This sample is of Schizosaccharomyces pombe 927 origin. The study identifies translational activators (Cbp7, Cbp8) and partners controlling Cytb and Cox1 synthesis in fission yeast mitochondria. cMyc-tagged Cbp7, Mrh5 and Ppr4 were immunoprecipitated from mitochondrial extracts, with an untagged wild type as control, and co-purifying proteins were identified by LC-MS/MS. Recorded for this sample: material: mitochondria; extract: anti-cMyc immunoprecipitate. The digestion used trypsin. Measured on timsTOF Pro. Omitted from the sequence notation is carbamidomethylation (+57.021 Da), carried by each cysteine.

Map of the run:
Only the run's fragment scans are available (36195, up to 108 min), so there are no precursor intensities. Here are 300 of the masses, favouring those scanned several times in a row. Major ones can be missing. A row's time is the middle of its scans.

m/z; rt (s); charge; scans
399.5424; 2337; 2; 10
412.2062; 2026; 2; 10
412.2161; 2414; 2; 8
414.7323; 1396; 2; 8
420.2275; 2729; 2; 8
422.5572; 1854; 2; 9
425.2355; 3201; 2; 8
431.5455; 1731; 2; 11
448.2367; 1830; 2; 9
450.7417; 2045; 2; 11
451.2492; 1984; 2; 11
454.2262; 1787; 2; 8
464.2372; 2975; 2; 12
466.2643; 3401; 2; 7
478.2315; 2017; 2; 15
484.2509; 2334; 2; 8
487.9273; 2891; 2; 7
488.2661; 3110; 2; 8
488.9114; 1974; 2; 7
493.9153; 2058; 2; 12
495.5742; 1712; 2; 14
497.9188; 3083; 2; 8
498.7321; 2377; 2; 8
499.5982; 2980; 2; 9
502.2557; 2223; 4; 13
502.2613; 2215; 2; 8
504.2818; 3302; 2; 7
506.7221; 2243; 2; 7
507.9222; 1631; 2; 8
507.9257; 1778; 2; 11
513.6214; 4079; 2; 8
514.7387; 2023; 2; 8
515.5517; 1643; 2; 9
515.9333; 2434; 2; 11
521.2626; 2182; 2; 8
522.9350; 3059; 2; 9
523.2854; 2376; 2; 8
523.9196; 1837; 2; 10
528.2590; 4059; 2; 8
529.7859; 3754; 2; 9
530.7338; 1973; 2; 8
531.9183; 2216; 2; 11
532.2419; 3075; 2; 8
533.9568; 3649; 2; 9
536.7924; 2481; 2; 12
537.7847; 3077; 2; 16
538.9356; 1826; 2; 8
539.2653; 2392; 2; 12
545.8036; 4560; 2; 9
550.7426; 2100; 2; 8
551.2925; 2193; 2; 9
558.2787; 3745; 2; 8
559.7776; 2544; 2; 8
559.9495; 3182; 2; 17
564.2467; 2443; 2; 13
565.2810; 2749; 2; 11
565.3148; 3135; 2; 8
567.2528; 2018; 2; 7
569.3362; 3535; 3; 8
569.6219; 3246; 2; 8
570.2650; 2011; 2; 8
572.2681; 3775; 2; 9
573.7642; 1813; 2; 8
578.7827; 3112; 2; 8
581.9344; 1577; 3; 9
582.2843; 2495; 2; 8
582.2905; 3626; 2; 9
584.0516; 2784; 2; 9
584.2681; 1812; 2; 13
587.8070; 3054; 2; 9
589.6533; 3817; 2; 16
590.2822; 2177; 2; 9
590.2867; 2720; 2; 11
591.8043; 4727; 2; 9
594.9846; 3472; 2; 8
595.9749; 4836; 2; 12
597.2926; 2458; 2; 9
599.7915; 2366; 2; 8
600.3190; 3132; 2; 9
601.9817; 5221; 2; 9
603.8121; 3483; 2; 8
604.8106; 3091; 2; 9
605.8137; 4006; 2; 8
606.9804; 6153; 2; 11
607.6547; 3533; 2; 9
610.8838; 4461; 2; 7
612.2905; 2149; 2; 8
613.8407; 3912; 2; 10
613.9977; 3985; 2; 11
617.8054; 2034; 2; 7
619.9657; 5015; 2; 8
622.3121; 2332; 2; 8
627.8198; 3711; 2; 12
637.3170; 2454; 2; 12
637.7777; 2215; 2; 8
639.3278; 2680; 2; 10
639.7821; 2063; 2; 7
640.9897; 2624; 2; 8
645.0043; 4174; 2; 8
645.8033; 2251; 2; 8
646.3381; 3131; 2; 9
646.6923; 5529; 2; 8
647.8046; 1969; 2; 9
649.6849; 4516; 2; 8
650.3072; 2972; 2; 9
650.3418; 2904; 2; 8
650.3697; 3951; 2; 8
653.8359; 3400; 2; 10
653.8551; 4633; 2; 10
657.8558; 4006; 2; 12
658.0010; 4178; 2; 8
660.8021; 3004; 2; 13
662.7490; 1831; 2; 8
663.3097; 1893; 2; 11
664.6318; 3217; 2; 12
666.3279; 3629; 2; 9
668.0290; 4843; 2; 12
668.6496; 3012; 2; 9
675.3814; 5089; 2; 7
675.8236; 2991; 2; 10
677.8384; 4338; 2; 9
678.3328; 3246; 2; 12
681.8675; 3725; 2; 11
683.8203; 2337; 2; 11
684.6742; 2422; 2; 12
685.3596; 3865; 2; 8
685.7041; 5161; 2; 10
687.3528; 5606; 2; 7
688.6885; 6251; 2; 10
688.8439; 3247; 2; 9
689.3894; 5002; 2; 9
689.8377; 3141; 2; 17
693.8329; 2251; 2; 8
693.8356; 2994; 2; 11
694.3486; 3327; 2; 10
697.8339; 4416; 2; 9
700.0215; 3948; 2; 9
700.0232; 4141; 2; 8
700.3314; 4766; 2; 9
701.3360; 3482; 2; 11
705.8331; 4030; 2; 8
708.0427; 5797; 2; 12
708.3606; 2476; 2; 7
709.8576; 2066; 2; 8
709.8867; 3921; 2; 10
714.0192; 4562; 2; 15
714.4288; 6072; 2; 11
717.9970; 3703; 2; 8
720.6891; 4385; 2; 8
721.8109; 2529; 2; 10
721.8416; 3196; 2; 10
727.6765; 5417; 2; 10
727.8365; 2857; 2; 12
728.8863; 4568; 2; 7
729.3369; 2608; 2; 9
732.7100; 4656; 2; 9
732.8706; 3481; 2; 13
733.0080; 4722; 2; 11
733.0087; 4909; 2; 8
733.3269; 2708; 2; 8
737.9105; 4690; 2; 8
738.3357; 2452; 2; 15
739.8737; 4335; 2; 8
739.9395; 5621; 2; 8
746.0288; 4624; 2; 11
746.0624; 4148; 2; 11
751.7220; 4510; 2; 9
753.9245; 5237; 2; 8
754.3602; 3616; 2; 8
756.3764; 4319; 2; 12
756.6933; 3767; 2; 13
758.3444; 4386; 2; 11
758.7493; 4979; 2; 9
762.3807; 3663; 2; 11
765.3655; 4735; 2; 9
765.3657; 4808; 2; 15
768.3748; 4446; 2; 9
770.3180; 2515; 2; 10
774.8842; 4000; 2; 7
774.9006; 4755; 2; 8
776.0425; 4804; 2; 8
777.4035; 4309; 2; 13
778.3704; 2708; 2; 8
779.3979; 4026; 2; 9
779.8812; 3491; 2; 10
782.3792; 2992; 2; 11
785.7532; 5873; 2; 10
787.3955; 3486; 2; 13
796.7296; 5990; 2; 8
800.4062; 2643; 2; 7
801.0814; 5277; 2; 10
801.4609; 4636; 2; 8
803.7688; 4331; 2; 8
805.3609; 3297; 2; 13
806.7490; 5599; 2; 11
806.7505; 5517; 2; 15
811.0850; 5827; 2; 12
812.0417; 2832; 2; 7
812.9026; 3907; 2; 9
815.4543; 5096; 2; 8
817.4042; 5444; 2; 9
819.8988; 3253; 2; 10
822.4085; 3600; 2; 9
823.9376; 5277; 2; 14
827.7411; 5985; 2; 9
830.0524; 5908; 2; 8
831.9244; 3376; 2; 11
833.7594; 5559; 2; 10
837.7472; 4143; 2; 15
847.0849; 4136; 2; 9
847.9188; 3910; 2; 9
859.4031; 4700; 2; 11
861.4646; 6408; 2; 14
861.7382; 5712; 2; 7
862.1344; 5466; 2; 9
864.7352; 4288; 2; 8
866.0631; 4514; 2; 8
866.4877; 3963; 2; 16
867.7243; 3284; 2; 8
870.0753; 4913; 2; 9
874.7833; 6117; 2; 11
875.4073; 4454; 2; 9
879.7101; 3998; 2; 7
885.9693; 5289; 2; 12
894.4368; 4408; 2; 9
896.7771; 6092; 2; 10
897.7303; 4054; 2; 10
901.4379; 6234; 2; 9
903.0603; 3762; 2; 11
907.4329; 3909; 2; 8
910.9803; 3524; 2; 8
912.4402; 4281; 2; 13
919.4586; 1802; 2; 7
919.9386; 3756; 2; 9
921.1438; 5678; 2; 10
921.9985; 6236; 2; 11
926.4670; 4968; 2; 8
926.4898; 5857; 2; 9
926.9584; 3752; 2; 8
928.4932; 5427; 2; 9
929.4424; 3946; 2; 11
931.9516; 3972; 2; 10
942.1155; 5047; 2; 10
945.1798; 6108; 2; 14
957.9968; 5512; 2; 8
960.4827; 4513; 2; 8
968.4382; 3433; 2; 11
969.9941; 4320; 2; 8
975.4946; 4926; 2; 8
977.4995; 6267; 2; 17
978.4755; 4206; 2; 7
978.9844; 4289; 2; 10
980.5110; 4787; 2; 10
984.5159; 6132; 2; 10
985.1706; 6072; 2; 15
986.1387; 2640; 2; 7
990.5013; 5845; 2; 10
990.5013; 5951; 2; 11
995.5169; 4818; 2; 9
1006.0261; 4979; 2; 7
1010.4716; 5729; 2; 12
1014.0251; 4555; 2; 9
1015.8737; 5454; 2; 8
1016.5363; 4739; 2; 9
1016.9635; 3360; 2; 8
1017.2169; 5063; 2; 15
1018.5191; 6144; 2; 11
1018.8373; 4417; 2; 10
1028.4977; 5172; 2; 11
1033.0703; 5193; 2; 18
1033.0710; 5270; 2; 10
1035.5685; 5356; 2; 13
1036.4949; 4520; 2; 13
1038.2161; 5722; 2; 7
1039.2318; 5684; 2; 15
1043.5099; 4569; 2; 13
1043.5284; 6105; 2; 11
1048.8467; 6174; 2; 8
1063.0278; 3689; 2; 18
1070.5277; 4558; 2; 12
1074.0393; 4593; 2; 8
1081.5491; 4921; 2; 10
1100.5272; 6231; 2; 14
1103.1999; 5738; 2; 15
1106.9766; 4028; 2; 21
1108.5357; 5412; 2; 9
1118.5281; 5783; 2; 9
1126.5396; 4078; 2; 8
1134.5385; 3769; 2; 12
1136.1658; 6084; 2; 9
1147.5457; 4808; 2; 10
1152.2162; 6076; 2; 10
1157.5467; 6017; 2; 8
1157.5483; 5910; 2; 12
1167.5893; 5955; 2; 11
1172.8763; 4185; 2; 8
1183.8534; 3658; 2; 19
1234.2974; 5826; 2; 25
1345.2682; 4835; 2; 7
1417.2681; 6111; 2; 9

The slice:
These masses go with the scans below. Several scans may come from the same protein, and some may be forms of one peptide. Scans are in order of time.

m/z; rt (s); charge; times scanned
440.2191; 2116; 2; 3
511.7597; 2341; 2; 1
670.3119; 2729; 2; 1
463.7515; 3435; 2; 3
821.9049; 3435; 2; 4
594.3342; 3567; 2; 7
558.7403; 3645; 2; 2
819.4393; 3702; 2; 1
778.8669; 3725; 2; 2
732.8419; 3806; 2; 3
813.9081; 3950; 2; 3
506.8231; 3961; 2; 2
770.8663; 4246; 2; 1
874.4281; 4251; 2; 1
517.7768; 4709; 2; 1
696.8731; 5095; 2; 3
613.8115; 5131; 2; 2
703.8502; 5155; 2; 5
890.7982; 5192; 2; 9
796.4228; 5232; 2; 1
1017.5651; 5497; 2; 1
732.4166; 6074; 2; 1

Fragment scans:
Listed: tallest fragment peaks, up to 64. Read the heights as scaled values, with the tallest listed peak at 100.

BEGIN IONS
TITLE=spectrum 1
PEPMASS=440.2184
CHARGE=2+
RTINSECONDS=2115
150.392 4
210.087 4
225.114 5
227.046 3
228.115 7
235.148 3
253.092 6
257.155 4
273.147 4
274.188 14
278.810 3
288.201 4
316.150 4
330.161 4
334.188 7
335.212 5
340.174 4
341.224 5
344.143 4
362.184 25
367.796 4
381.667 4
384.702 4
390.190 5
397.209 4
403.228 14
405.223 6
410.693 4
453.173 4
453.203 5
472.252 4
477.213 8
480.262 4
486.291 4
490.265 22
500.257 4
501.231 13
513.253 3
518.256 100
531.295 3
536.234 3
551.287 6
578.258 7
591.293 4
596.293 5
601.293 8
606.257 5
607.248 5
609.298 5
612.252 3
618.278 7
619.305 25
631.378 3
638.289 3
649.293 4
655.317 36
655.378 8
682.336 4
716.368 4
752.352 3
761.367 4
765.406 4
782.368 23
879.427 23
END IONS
Interpretation: (-17.03)-QIHDEVR
Chance of being right: 99%
Peak labels:
- 274.188: y2+
- 403.228: y3+
- 518.256: y4+
- 655.317: y5+
- 384.702: y6++
- 362.184: b3+
- 477.213: b4+
- 606.257: b5+
- 501.231: y4-NH3+
- 638.289: y5-NH3+
- 334.188: a3+
- 578.258: a5+
- 253.092: internal-HD
- 344.143: internal-DEV

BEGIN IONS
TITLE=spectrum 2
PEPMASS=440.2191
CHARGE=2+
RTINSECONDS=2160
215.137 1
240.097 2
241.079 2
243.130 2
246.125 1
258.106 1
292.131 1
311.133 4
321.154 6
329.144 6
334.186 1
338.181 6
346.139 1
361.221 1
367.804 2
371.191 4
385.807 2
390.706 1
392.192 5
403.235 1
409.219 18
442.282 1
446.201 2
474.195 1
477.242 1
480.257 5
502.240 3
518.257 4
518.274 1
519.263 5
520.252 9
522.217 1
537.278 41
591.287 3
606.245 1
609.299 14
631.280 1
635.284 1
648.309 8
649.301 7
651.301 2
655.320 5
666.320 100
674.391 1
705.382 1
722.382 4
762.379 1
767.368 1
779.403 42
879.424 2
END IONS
The same precursor as scan 1. Recurring here: that scan's b5+, y3+, y4+ and y5+.
Interpretation: (-17.03)-QIHDEVR
Chance of being right: 90%
Peak labels:
- 403.235: y3+
- 518.257: y4+
- 655.320: y5+
- 606.245: b5+
- 334.186: a3+
Probable second peptide in the scan: VLEQAYR (2+), giving y2+ 338.181, y3+ 409.219, y4+ 537.278, y5+ 666.320, y6+ 779.403

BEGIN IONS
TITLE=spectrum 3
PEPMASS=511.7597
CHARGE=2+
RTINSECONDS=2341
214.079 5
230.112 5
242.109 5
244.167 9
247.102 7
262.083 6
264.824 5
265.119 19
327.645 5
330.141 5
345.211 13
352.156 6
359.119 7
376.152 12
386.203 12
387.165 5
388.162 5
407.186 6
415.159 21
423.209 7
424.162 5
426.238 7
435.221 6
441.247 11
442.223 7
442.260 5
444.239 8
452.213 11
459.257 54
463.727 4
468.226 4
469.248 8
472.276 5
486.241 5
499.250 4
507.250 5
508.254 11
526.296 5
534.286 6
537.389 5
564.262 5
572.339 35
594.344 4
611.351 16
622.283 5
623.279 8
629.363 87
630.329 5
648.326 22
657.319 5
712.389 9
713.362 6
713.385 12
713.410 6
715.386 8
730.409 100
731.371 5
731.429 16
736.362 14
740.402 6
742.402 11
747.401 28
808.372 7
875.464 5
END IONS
Interpretation: EYTGLNTPK
Chance of being right: 99%
Peak labels:
- 244.167: y2+
- 345.211: y3+
- 459.257: y4+
- 572.339: y5+
- 629.363: y6+
- 730.409: y7+
- 564.262: b5+
- 441.247: y4-H2O+
- 442.223: y4-NH3+
- 611.351: y6-H2O+
- 712.389: y7-H2O+
- 713.385: y7-NH3+
- 875.464: y8-H2O+
- 376.152: b3-H2O+
- 265.119: a2+
- 386.203: internal-TGLN
- 426.238: internal-LNTP
- 435.221: internal-YTGL

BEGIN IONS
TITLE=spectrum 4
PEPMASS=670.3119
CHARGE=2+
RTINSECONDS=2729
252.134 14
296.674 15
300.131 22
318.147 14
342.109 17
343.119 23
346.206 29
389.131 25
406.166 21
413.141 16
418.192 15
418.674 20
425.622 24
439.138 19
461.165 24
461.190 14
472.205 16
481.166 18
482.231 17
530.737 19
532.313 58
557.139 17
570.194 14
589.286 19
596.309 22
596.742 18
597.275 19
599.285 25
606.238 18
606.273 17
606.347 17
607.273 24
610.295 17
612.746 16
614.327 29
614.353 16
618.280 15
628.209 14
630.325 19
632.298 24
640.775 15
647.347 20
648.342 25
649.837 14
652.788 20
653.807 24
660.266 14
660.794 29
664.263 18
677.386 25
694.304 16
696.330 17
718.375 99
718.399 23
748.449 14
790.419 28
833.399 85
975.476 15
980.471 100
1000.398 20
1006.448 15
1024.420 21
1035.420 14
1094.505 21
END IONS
Interpretation: SGTNFDADSVAGAK
Chance of being right: 99%
Peak labels:
- 346.206: y4+
- 532.313: y6+
- 647.347: y7+
- 718.375: y8+
- 833.399: y9+
- 980.471: y10+
- 1094.505: y11+
- 482.231: y10-NH3++
- 589.286: y12-H2O++
- 618.280: y13-NH3++
- 343.119: b4-NH3+
- 389.131: internal-DADS

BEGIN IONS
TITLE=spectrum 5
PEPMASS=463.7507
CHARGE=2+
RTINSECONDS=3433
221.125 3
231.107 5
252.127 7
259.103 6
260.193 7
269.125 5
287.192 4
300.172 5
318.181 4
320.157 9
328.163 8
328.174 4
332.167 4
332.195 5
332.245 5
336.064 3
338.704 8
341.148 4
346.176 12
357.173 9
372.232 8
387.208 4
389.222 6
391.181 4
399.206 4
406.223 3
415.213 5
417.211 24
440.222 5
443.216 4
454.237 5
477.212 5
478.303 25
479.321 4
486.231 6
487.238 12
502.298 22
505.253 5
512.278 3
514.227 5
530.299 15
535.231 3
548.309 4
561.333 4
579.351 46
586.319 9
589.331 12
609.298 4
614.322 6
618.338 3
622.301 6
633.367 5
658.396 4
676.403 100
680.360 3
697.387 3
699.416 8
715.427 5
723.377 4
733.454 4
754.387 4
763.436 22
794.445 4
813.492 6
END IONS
Interpretation: YSPTFALK
Chance of being right: 99%
Peak labels:
- 478.303: y4+
- 579.351: y5+
- 676.403: y6+
- 338.704: y6++
- 763.436: y7+
- 658.396: y6-H2O+
- 320.157: a3+
- 332.195: internal-FAL
- 346.176: internal-PTF
- 417.211: internal-PTFA
- 530.299: internal-PTFAL

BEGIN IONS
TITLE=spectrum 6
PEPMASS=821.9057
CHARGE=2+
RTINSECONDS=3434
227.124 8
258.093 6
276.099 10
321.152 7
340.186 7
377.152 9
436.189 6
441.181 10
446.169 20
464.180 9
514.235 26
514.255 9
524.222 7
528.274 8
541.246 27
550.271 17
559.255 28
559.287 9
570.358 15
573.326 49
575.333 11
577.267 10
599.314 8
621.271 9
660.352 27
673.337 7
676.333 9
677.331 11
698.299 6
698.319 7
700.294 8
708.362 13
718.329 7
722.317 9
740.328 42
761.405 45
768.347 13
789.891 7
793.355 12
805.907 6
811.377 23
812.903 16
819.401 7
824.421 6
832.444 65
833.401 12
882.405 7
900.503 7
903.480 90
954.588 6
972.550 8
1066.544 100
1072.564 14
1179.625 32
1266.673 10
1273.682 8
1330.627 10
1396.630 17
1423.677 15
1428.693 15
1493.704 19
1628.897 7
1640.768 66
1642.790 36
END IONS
Interpretation: GAM(+15.99)TSLYAATSPEISK
Chance of being right: 99%
Peak labels:
- 573.326: y5+
- 660.352: y6+
- 761.405: y7+
- 832.444: y8+
- 903.480: y9+
- 1066.544: y10+
- 1179.625: y11+
- 1266.673: y12+
- 276.099: b3+
- 377.152: b4+
- 464.180: b5+
- 577.267: b6+
- 740.328: b7+
- 811.377: b8+
- 882.405: b9+
- 258.093: b3-H2O+
- 446.169: b5-H2O+
- 559.255: b6-H2O+
- 676.333: b7-CH4SO+
- 722.317: b7-H2O+
- 793.355: b8-H2O+
- 436.189: a5+
- 812.903: precursor-H2O++
- 340.186: internal-PEI

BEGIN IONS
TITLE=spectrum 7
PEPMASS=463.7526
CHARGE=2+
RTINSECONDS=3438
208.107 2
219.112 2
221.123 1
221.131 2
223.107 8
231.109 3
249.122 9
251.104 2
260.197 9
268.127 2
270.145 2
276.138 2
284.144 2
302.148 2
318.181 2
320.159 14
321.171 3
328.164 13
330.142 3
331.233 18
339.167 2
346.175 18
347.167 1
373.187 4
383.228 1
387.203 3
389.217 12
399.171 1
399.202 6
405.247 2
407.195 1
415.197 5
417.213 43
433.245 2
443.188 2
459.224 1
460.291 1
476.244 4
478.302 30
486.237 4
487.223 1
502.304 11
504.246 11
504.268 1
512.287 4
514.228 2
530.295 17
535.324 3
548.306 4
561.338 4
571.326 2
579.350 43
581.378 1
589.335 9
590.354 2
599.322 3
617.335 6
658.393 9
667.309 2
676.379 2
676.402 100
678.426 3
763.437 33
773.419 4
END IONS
Same precursor as scan 5 and at about the same time. The peaks in common include scan 5's y4+, y5+, y6+ and y7+.
Interpretation: YSPTFALK
Chance of being right: 99%
Peak labels:
- 260.197: y2+
- 331.233: y3+
- 478.302: y4+
- 579.350: y5+
- 676.402: y6+
- 763.437: y7+
- 251.104: b2+
- 667.309: b6+
- 460.291: y4-H2O+
- 561.338: y5-H2O+
- 658.393: y6-H2O+
- 330.142: b3-H2O+
- 223.107: a2+
- 320.159: a3+
- 219.112: internal-FA
- 249.122: internal-TF
- 328.164: internal-PTF-H2O
- 346.175: internal-PTF
- 417.213: internal-PTFA
- 433.245: internal-TFAL
- 530.295: internal-PTFAL

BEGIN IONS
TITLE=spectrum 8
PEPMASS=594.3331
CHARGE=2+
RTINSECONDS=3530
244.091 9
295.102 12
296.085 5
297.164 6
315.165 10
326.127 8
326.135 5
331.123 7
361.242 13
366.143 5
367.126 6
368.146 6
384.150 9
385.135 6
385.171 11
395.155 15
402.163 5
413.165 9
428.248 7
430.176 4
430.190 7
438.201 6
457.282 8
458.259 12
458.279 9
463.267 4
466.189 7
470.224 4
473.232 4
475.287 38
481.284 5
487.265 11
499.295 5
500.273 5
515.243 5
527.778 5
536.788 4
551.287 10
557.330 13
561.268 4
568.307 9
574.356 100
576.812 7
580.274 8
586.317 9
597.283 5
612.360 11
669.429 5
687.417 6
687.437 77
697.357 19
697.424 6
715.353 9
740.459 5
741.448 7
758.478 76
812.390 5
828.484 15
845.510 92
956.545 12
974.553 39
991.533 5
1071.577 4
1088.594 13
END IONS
Interpretation: VNESAIVNTLK
Chance of being right: 99%
Peak labels:
- 361.242: y3+
- 475.287: y4+
- 574.356: y5+
- 687.437: y6+
- 758.478: y7+
- 845.510: y8+
- 974.553: y9+
- 1088.594: y10+
- 430.190: b4+
- 457.282: y4-H2O+
- 458.259: y4-NH3+
- 557.330: y5-NH3+
- 669.429: y6-H2O+
- 740.459: y7-H2O+
- 741.448: y7-NH3+
- 828.484: y8-NH3+
- 956.545: y9-H2O+
- 1071.577: y10-NH3+
- 326.135: b3-NH3+
- 413.165: b4-NH3+
- 597.283: b6-NH3+
- 315.165: a3+
- 244.091: internal-NE
- 331.123: internal-NES
- 402.163: internal-NESA
- 428.248: internal-IVNT

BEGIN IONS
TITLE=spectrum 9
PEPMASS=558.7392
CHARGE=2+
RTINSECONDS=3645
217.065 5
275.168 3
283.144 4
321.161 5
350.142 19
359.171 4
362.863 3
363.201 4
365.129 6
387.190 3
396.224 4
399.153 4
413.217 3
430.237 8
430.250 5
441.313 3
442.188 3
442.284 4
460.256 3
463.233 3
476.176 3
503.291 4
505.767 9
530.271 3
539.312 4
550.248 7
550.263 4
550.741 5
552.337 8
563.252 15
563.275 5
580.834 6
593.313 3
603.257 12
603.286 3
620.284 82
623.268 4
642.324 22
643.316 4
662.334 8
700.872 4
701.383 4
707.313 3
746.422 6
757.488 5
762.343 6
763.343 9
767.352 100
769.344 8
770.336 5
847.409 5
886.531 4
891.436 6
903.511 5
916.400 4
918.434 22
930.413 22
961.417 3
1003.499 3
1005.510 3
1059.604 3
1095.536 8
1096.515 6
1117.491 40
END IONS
Interpretation: DAYFGCLDR
Chance of being right: 99%
Peak labels:
- 563.252: y4+
- 620.284: y5+
- 767.352: y6+
- 930.413: y7+
- 603.257: y5-NH3+
- 365.129: internal-FGC

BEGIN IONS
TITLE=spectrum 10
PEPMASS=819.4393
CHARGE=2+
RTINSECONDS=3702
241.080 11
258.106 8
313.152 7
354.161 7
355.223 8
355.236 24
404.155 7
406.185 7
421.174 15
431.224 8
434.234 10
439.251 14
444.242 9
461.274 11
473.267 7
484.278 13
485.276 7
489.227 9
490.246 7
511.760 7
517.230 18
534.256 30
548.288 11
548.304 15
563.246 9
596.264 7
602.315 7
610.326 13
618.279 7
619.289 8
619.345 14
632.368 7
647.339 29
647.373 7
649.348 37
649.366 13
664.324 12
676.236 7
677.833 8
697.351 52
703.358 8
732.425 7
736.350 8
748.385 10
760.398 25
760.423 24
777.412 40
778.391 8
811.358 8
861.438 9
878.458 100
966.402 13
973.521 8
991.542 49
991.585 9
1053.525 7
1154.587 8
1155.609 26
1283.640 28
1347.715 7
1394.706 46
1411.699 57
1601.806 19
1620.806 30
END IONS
Interpretation: ILQEYITQTSNTVK
Chance of being right: 99%
Peak labels:
- 461.274: y4+
- 548.304: y5+
- 649.348: y6+
- 777.412: y7+
- 878.458: y8+
- 991.542: y9+
- 1154.587: y10+
- 1283.640: y11+
- 1411.699: y12+
- 355.236: b3+
- 484.278: b4+
- 647.339: b5+
- 760.423: b6+
- 444.242: y4-NH3+
- 760.398: y7-NH3+
- 861.438: y8-NH3+
- 431.224: y8-NH3++
- 973.521: y9-H2O+
- 1394.706: y12-NH3+
- 697.351: y12-H2O++
- 619.345: a5+
- 732.425: a6+
- 258.106: internal-QE
- 421.174: internal-QEY
- 534.256: internal-LQEY

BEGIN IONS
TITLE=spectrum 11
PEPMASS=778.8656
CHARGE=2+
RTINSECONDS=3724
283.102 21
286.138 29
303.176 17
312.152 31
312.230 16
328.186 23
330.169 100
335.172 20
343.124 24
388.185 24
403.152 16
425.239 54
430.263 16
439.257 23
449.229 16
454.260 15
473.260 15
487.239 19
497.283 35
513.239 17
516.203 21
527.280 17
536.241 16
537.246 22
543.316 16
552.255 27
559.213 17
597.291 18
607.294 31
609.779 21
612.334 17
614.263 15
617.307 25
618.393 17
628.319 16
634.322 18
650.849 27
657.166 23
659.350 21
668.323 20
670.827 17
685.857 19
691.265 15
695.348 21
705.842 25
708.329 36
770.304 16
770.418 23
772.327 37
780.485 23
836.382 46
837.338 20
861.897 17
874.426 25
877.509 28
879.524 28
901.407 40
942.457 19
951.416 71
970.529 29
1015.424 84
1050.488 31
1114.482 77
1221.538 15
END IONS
Interpretation: DITIVDQTGYEM(+15.99)R
Chance of being right: 90%
Peak labels:
- 614.263: y4+
- 772.327: y6+
- 1015.424: y8+
- 1114.482: y9+
- 330.169: b3+
- 708.329: y6-CH4SO+
- 951.416: y8-CH4SO+
- 1050.488: y9-CH4SO+
- 312.152: b3-H2O+
- 425.239: b4-H2O+
- 328.186: internal-IVD

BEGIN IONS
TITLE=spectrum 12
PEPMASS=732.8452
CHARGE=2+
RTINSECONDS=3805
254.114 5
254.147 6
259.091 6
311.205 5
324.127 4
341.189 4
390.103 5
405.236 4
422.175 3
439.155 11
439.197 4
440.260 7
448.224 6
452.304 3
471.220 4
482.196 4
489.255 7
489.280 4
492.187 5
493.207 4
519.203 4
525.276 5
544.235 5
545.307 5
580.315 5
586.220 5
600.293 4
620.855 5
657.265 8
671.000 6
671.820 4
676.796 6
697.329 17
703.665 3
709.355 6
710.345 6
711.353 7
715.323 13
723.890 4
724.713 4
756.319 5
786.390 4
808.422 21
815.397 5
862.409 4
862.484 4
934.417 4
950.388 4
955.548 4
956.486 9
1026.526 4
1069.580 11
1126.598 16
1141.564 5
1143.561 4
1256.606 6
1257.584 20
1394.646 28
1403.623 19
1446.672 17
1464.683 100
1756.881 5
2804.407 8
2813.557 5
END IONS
Interpretation: AHDDAFVEELYR
Chance of being right: 99%
Peak labels:
- 580.315: y4+
- 709.355: y5+
- 808.422: y6+
- 1026.526: y8+
- 1141.564: y9+
- 697.329: y11++
- 324.127: b3+
- 439.155: b4+
- 657.265: b6+
- 756.319: b7+
- 492.187: b5-H2O+
- 1464.683: precursor+

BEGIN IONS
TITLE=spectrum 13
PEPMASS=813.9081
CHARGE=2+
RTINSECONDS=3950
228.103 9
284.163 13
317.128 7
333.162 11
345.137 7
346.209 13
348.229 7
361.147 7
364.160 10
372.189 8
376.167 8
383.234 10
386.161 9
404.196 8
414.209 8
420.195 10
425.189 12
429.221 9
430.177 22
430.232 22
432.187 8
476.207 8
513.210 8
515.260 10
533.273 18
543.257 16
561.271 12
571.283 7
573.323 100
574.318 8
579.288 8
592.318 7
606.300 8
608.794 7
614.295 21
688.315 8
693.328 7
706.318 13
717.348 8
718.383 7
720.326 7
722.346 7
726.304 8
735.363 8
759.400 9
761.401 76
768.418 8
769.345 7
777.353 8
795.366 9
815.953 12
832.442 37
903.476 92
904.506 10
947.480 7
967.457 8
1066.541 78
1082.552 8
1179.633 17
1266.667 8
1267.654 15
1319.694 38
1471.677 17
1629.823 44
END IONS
Against scan 6, the neutral mass is about 16.00 Da lighter. Recurring here: scan 6's y5+, y7+, y8+, y9+, y10+, y11+ and y12+. Shifted by that mass: scan 6's b6+ to 561.271, b8+ to 795.366.
Interpretation: GAMTSLYAATSPEISK
Chance of being right: 99%
Peak labels:
- 573.323: y5+
- 761.401: y7+
- 832.442: y8+
- 903.476: y9+
- 1066.541: y10+
- 1179.633: y11+
- 1266.667: y12+
- 561.271: b6+
- 795.366: b8+
- 967.457: b10+
- 430.177: b5-H2O+
- 543.257: b6-H2O+
- 706.318: b7-H2O+
- 777.353: b8-H2O+
- 533.273: a6+

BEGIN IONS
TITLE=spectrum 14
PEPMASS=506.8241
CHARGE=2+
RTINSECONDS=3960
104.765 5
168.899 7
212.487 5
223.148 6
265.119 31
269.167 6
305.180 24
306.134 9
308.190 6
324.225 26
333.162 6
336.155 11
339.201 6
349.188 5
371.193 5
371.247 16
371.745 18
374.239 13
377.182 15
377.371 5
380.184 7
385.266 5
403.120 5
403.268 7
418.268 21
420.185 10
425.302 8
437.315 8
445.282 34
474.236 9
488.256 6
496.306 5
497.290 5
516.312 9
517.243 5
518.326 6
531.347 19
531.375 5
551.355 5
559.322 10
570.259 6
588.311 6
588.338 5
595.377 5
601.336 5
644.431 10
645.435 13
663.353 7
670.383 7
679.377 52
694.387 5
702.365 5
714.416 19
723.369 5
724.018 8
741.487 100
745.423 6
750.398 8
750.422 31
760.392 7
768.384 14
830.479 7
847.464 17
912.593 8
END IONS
Interpretation: TAVPILIGTK
Chance of being right: 99%
Peak labels:
- 305.180: y3+
- 418.268: y4+
- 531.347: y5+
- 644.431: y6+
- 741.487: y7+
- 371.247: y7++
- 595.377: b6+
- 324.225: internal-PIL

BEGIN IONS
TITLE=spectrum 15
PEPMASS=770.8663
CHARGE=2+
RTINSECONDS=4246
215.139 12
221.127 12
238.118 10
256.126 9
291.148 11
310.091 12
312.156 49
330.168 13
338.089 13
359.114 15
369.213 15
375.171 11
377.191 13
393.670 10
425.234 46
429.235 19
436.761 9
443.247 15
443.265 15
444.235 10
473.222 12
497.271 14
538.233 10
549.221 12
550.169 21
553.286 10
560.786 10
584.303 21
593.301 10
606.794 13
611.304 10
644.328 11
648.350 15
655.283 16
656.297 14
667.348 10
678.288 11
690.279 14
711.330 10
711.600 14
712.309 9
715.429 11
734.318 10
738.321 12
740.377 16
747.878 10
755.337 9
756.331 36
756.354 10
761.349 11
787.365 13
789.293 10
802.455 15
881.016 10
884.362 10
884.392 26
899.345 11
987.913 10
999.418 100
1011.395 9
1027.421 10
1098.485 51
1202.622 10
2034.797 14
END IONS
Relative to scan 11, this peptide measures about 16.00 Da lighter. Recurring here: that scan's b3+. Moved by the same mass: that scan's y6+ to 756.331, y8+ to 999.418, y9+ to 1098.485.
Interpretation: DITIVDQTGYEMR
Chance of being right: 99%
Peak labels:
- 655.283: y5+
- 756.331: y6+
- 884.392: y7+
- 999.418: y8+
- 1098.485: y9+
- 330.168: b3+
- 443.247: b4+
- 738.321: y6-H2O+
- 312.156: b3-H2O+
- 425.234: b4-H2O+
- 429.235: internal-TIVD

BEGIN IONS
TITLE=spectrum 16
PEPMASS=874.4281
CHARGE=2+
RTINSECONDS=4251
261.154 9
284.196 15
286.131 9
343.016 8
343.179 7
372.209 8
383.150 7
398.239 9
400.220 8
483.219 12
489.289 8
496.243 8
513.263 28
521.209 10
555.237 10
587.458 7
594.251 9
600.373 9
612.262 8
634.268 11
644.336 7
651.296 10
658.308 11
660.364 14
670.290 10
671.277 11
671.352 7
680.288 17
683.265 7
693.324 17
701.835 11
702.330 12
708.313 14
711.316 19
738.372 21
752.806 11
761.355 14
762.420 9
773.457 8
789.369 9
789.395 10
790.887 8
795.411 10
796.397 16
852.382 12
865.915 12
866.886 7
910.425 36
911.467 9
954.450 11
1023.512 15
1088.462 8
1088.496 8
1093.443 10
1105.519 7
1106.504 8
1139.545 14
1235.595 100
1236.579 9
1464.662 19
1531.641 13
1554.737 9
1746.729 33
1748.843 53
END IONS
Interpretation: GLINDPDLDGSYNINK
Chance of being right: 99%
Peak labels:
- 261.154: y2+
- 738.372: y6+
- 795.411: y7+
- 910.425: y8+
- 1023.512: y9+
- 1235.595: y11+
- 1464.662: y13+
- 789.369: y14++
- 284.196: b3+
- 398.239: b4+
- 513.263: b5+
- 496.243: b5-NH3+
- 708.313: b7-NH3+
- 865.915: precursor-NH3++

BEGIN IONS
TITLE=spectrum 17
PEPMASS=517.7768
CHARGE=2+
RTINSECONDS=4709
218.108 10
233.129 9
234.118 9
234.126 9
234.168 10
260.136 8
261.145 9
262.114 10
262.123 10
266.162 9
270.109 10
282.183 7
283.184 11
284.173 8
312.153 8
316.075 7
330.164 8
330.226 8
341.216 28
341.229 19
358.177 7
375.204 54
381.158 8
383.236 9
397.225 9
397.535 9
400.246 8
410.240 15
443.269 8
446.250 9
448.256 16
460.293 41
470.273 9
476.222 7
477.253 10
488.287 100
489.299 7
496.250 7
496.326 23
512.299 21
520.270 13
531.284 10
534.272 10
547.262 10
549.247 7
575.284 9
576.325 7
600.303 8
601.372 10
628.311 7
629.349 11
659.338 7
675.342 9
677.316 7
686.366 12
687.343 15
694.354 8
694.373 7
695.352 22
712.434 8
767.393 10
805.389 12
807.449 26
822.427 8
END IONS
Interpretation: LINFIESAQ
Chance of being right: 90%
Peak labels:
- 547.262: y5+
- 694.354: y6+
- 341.216: b3+
- 488.287: b4+
- 601.372: b5+
- 677.316: y6-NH3+
- 470.273: b4-H2O+
- 460.293: a4+
- 312.153: internal-IES-H2O
- 330.164: internal-IES
- 375.204: internal-INF

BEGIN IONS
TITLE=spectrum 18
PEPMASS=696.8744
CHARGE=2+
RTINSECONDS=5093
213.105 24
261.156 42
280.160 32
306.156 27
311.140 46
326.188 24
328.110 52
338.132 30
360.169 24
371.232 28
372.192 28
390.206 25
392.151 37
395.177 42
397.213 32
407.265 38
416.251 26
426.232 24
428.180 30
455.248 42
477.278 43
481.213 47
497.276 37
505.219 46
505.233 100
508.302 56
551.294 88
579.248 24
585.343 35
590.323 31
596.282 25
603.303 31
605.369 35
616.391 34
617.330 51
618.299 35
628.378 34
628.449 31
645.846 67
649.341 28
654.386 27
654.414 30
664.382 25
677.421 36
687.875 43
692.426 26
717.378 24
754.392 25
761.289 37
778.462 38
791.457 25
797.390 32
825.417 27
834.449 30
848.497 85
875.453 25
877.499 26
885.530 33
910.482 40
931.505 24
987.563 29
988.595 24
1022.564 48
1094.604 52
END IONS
Interpretation: IFEDLKYLAPSP
Chance of being right: 90%
Peak labels:
- 390.206: b3+
- 505.233: b4+
- 455.248: b7++
- 1022.564: b8+
- 372.192: b3-H2O+
- 687.875: precursor-H2O++

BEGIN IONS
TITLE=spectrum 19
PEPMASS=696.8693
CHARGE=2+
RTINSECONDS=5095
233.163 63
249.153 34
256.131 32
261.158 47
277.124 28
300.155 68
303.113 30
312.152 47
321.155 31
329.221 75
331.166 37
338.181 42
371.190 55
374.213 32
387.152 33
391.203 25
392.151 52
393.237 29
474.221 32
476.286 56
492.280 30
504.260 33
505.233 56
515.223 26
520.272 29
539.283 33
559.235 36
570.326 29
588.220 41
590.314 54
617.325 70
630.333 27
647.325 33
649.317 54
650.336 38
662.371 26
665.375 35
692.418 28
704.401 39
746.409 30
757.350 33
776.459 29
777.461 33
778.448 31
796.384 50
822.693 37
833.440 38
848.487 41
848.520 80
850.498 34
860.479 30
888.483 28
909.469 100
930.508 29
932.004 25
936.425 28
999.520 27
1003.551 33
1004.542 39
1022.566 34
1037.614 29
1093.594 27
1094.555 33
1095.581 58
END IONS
Interpretation: IFEDLKYLAPSP
Chance of being right: 99%
Peak labels:
- 300.155: y3+
- 371.190: y4+
- 1003.551: y9+
- 261.158: b2+
- 505.233: b4+
- 746.409: b6+
- 909.469: b7+
- 1022.566: b8+
- 1093.594: b9+
- 1004.542: b8-H2O+
- 630.333: b11-H2O++
- 233.163: a2+
- 256.131: internal-APS
- 476.286: internal-KYLA

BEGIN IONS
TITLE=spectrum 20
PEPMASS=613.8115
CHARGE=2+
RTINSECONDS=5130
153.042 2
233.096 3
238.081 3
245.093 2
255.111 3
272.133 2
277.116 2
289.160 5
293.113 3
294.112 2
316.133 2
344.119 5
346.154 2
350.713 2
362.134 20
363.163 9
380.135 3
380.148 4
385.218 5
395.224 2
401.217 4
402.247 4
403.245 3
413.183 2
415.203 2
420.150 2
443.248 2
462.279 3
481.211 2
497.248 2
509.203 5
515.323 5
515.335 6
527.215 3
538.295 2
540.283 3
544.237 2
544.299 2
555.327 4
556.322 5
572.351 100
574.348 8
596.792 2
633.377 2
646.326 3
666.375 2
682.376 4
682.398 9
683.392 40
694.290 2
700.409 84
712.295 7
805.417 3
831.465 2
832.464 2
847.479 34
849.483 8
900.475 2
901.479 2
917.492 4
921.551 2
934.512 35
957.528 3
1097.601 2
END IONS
Interpretation: (+42.01)-SYSFQGLLNR
Chance of being right: 99%
Peak labels:
- 289.160: y2+
- 402.247: y3+
- 515.335: y4+
- 572.351: y5+
- 700.409: y6+
- 350.713: y6++
- 847.479: y7+
- 934.512: y8+
- 293.113: b2+
- 380.148: b3+
- 527.215: b4+
- 712.295: b6+
- 272.133: y2-NH3+
- 385.218: y3-NH3+
- 555.327: y5-NH3+
- 683.392: y6-NH3+
- 917.492: y8-NH3+
- 540.283: y9-H2O++
- 362.134: b3-H2O+
- 509.203: b4-H2O+
- 694.290: b6-H2O+

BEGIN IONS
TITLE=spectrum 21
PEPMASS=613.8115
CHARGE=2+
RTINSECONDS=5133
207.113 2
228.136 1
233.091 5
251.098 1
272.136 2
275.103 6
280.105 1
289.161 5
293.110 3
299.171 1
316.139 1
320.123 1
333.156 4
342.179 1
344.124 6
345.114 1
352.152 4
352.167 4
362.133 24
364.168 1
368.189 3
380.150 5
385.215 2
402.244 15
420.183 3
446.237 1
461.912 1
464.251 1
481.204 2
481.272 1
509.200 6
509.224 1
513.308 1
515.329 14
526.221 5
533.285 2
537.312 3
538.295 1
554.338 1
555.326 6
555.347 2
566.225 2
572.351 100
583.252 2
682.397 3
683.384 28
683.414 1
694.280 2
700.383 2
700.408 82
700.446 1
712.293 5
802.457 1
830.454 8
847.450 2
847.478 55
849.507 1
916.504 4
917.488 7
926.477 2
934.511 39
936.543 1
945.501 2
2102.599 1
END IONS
Same precursor as scan 20 and at about the same time. The peaks in common include scan 20's b6+, y2+, y3+, y4+, y5+, y6+, y7+ and y8+.
Interpretation: (+42.01)-SYSFQGLLNR
Chance of being right: 99%
Peak labels:
- 289.161: y2+
- 402.244: y3+
- 515.329: y4+
- 572.351: y5+
- 700.408: y6+
- 847.478: y7+
- 934.511: y8+
- 293.110: b2+
- 380.150: b3+
- 712.293: b6+
- 272.136: y2-NH3+
- 385.215: y3-NH3+
- 555.326: y5-NH3+
- 683.384: y6-NH3+
- 830.454: y7-NH3+
- 916.504: y8-H2O+
- 917.488: y8-NH3+
- 275.103: b2-H2O+
- 362.133: b3-H2O+
- 509.200: b4-H2O+
- 694.280: b6-H2O+
- 352.152: a3+
- 228.136: internal-LN
- 299.171: internal-QGL
- 333.156: internal-FQG
- 446.237: internal-FQGL

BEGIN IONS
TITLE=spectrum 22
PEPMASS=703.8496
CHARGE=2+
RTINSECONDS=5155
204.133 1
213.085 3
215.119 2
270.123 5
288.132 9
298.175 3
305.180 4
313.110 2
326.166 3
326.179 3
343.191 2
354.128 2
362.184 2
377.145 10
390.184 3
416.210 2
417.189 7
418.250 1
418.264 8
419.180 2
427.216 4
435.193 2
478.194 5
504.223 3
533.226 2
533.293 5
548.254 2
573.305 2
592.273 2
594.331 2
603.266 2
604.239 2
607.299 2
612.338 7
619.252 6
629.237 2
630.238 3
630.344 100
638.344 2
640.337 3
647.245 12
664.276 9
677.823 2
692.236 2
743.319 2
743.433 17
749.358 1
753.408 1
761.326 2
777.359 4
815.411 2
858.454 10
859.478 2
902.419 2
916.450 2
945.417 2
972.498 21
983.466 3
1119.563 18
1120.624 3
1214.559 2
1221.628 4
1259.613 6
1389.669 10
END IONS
Interpretation: WTFNDIPDLTGK
Chance of being right: 99%
Peak labels:
- 204.133: y2+
- 305.180: y3+
- 418.264: y4+
- 533.293: y5+
- 630.344: y6+
- 743.433: y7+
- 858.454: y8+
- 972.498: y9+
- 1119.563: y10+
- 288.132: b2+
- 664.276: b5+
- 777.359: b6+
- 612.338: y6-H2O+
- 270.123: b2-H2O+
- 417.189: b3-H2O+
- 647.245: b5-NH3+
- 749.358: a6+
- 213.085: internal-PD
- 377.145: internal-FND
- 427.216: internal-PDLT
- 478.194: internal-TFND

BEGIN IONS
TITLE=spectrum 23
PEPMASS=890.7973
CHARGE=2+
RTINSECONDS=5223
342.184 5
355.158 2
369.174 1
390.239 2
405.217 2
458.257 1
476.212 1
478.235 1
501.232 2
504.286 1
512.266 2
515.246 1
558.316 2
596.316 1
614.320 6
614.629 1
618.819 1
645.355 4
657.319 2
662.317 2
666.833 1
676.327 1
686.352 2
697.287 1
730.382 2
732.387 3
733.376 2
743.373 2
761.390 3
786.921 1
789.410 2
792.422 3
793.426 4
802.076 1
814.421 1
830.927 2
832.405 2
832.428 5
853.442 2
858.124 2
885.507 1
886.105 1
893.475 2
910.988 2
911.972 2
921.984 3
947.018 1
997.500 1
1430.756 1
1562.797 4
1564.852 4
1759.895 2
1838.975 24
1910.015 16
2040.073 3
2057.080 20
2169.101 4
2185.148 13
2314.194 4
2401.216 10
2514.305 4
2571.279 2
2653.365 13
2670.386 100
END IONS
Interpretation: no peptide assigned

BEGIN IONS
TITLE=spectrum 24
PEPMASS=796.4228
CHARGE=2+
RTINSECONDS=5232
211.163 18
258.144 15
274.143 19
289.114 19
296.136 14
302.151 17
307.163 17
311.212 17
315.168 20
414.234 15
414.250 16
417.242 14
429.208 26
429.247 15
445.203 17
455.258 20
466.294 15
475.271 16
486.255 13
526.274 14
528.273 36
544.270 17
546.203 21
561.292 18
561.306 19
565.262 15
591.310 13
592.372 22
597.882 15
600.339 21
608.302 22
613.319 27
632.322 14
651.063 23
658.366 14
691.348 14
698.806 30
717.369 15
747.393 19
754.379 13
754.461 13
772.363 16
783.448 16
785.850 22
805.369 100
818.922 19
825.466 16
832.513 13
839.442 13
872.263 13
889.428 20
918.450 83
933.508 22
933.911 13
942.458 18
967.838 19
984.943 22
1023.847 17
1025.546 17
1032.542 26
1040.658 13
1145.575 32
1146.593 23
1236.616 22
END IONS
Interpretation: LFSVNLLDESGEIR
Chance of being right: 90%
Peak labels:
- 417.242: y3+
- 805.369: y7+
- 918.450: y8+
- 1145.575: y10+
- 561.306: b5+
- 429.247: b4-H2O+
- 544.270: b5-NH3+
- 414.234: internal-SVNL

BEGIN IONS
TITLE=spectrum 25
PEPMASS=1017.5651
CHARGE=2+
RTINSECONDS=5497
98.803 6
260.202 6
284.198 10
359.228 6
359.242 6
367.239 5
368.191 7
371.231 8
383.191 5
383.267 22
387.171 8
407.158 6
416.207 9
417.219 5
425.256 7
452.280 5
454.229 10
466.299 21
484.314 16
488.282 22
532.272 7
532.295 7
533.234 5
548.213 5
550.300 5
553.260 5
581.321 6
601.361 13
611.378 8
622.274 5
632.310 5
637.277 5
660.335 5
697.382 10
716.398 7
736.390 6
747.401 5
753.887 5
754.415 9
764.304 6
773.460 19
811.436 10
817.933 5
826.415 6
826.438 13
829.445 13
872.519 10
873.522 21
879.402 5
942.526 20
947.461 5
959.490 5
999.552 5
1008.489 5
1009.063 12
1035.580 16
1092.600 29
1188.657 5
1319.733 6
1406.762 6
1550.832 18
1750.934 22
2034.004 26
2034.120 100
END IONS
Interpretation: VALVTGSSGGIGYVTALELAR
Chance of being right: 99%
Peak labels:
- 359.242: y3+
- 488.282: y4+
- 601.361: y5+
- 773.460: y7+
- 872.519: y8+
- 1035.580: y9+
- 1092.600: y10+
- 1319.733: y13+
- 1406.762: y14+
- 747.401: y15++
- 1550.832: y16+
- 826.438: y17++
- 1750.934: y18+
- 284.198: b3+
- 383.267: b4+
- 484.314: b5+
- 829.445: b10+
- 942.526: b11+
- 999.552: b12+
- 1188.657: y11-NH3+
- 817.933: y17-NH3++
- 466.299: b5-H2O+
- 697.382: b8-H2O+
- 754.415: b9-H2O+
- 811.436: b10-H2O+
- 1009.063: precursor-NH3++
- 2034.120: precursor+
- 371.231: internal-LVTG

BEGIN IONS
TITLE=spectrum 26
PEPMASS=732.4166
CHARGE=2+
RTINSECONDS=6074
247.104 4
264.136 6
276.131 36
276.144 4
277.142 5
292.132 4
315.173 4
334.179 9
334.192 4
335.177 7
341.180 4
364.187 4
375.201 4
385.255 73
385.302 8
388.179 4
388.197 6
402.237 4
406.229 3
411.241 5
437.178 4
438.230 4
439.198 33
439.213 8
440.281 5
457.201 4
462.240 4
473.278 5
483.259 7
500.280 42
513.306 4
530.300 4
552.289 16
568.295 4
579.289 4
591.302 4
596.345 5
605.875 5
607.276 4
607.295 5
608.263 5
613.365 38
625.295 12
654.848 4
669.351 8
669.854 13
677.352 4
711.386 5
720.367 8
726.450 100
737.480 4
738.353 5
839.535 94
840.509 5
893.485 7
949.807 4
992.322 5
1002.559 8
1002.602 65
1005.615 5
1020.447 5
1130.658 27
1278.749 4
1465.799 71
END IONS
Interpretation: SVFQYLLLDPIR
Chance of being right: 99%
Peak labels:
- 385.255: y3+
- 500.280: y4+
- 613.365: y5+
- 726.450: y6+
- 839.535: y7+
- 1002.602: y8+
- 1130.658: y9+
- 334.179: b3+
- 462.240: b4+
- 625.295: b5+
- 483.259: y4-NH3+
- 596.345: y5-NH3+
- 607.295: b5-H2O+
- 608.263: b5-NH3+
- 720.367: b6-H2O+
- 375.201: internal-VFQ
- 439.198: internal-FQY

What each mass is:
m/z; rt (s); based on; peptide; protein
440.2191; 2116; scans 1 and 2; (-17.03)-QIHDEVR; SPCC736.13
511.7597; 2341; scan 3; EYTGLNTPK; SPCC736.13
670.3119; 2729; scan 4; SGTNFDADSVAGAK; SPAC24H6.10c
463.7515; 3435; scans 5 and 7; YSPTFALK; SPCC736.13
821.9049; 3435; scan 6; GAM(+15.99)TSLYAATSPEISK; SPCC736.13
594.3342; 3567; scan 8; VNESAIVNTLK; SPCC736.13
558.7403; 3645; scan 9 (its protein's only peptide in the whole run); DAYFGCLDR; new16 (rests on one peptide)
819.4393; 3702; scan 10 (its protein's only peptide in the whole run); ILQEYITQTSNTVK; apm1 (rests on one peptide)
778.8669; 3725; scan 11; DITIVDQTGYEM(+15.99)R; ssb1
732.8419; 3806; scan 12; AHDDAFVEELYR; SPCC736.13
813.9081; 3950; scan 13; GAMTSLYAATSPEISK; SPCC736.13
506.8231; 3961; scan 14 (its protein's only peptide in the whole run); TAVPILIGTK; spg1 (rests on one peptide)
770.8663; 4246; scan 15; DITIVDQTGYEMR; ssb1
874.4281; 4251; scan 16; GLINDPDLDGSYNINK; SPAC24H6.10c
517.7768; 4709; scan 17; LINFIESAQ; ssb1
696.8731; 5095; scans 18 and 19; IFEDLKYLAPSP; SPCC736.13
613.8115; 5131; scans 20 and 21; (+42.01)-SYSFQGLLNR; SPCC736.13
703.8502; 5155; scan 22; WTFNDIPDLTGK; SPCC736.13
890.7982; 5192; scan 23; not assigned; -
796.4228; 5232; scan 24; LFSVNLLDESGEIR; ssb1
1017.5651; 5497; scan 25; VALVTGSSGGIGYVTALELAR; SPCC736.13
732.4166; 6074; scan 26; SVFQYLLLDPIR; SPCC736.13

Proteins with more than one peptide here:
- Scans 1, 2, 3, 5, 6, 7, 8, 12, 13, 18, 19, 20, 21, 22, 25 and 26: 11 peptides of Uncharacterized oxidoreductase C736.13 (SPCC736.13, O74959). These scans cover residues 2-64, 85-91, 253-260, 265-292, 312-323 and 328-339 of its 339 residues.
- Scans 4 and 16: 2 peptides of Putative phospho-2-dehydro-3-deoxyheptonate aldolase (SPAC24H6.10c, Q09755). These scans cover residues 120-135 and 252-265 of its 368 residues.
- Scans 11, 15, 17 and 24: 3 peptides of Replication factor A protein 1 (ssb1, Q92372). These scans cover residues 216-229, 340-352 and 601-609 of its 609 residues.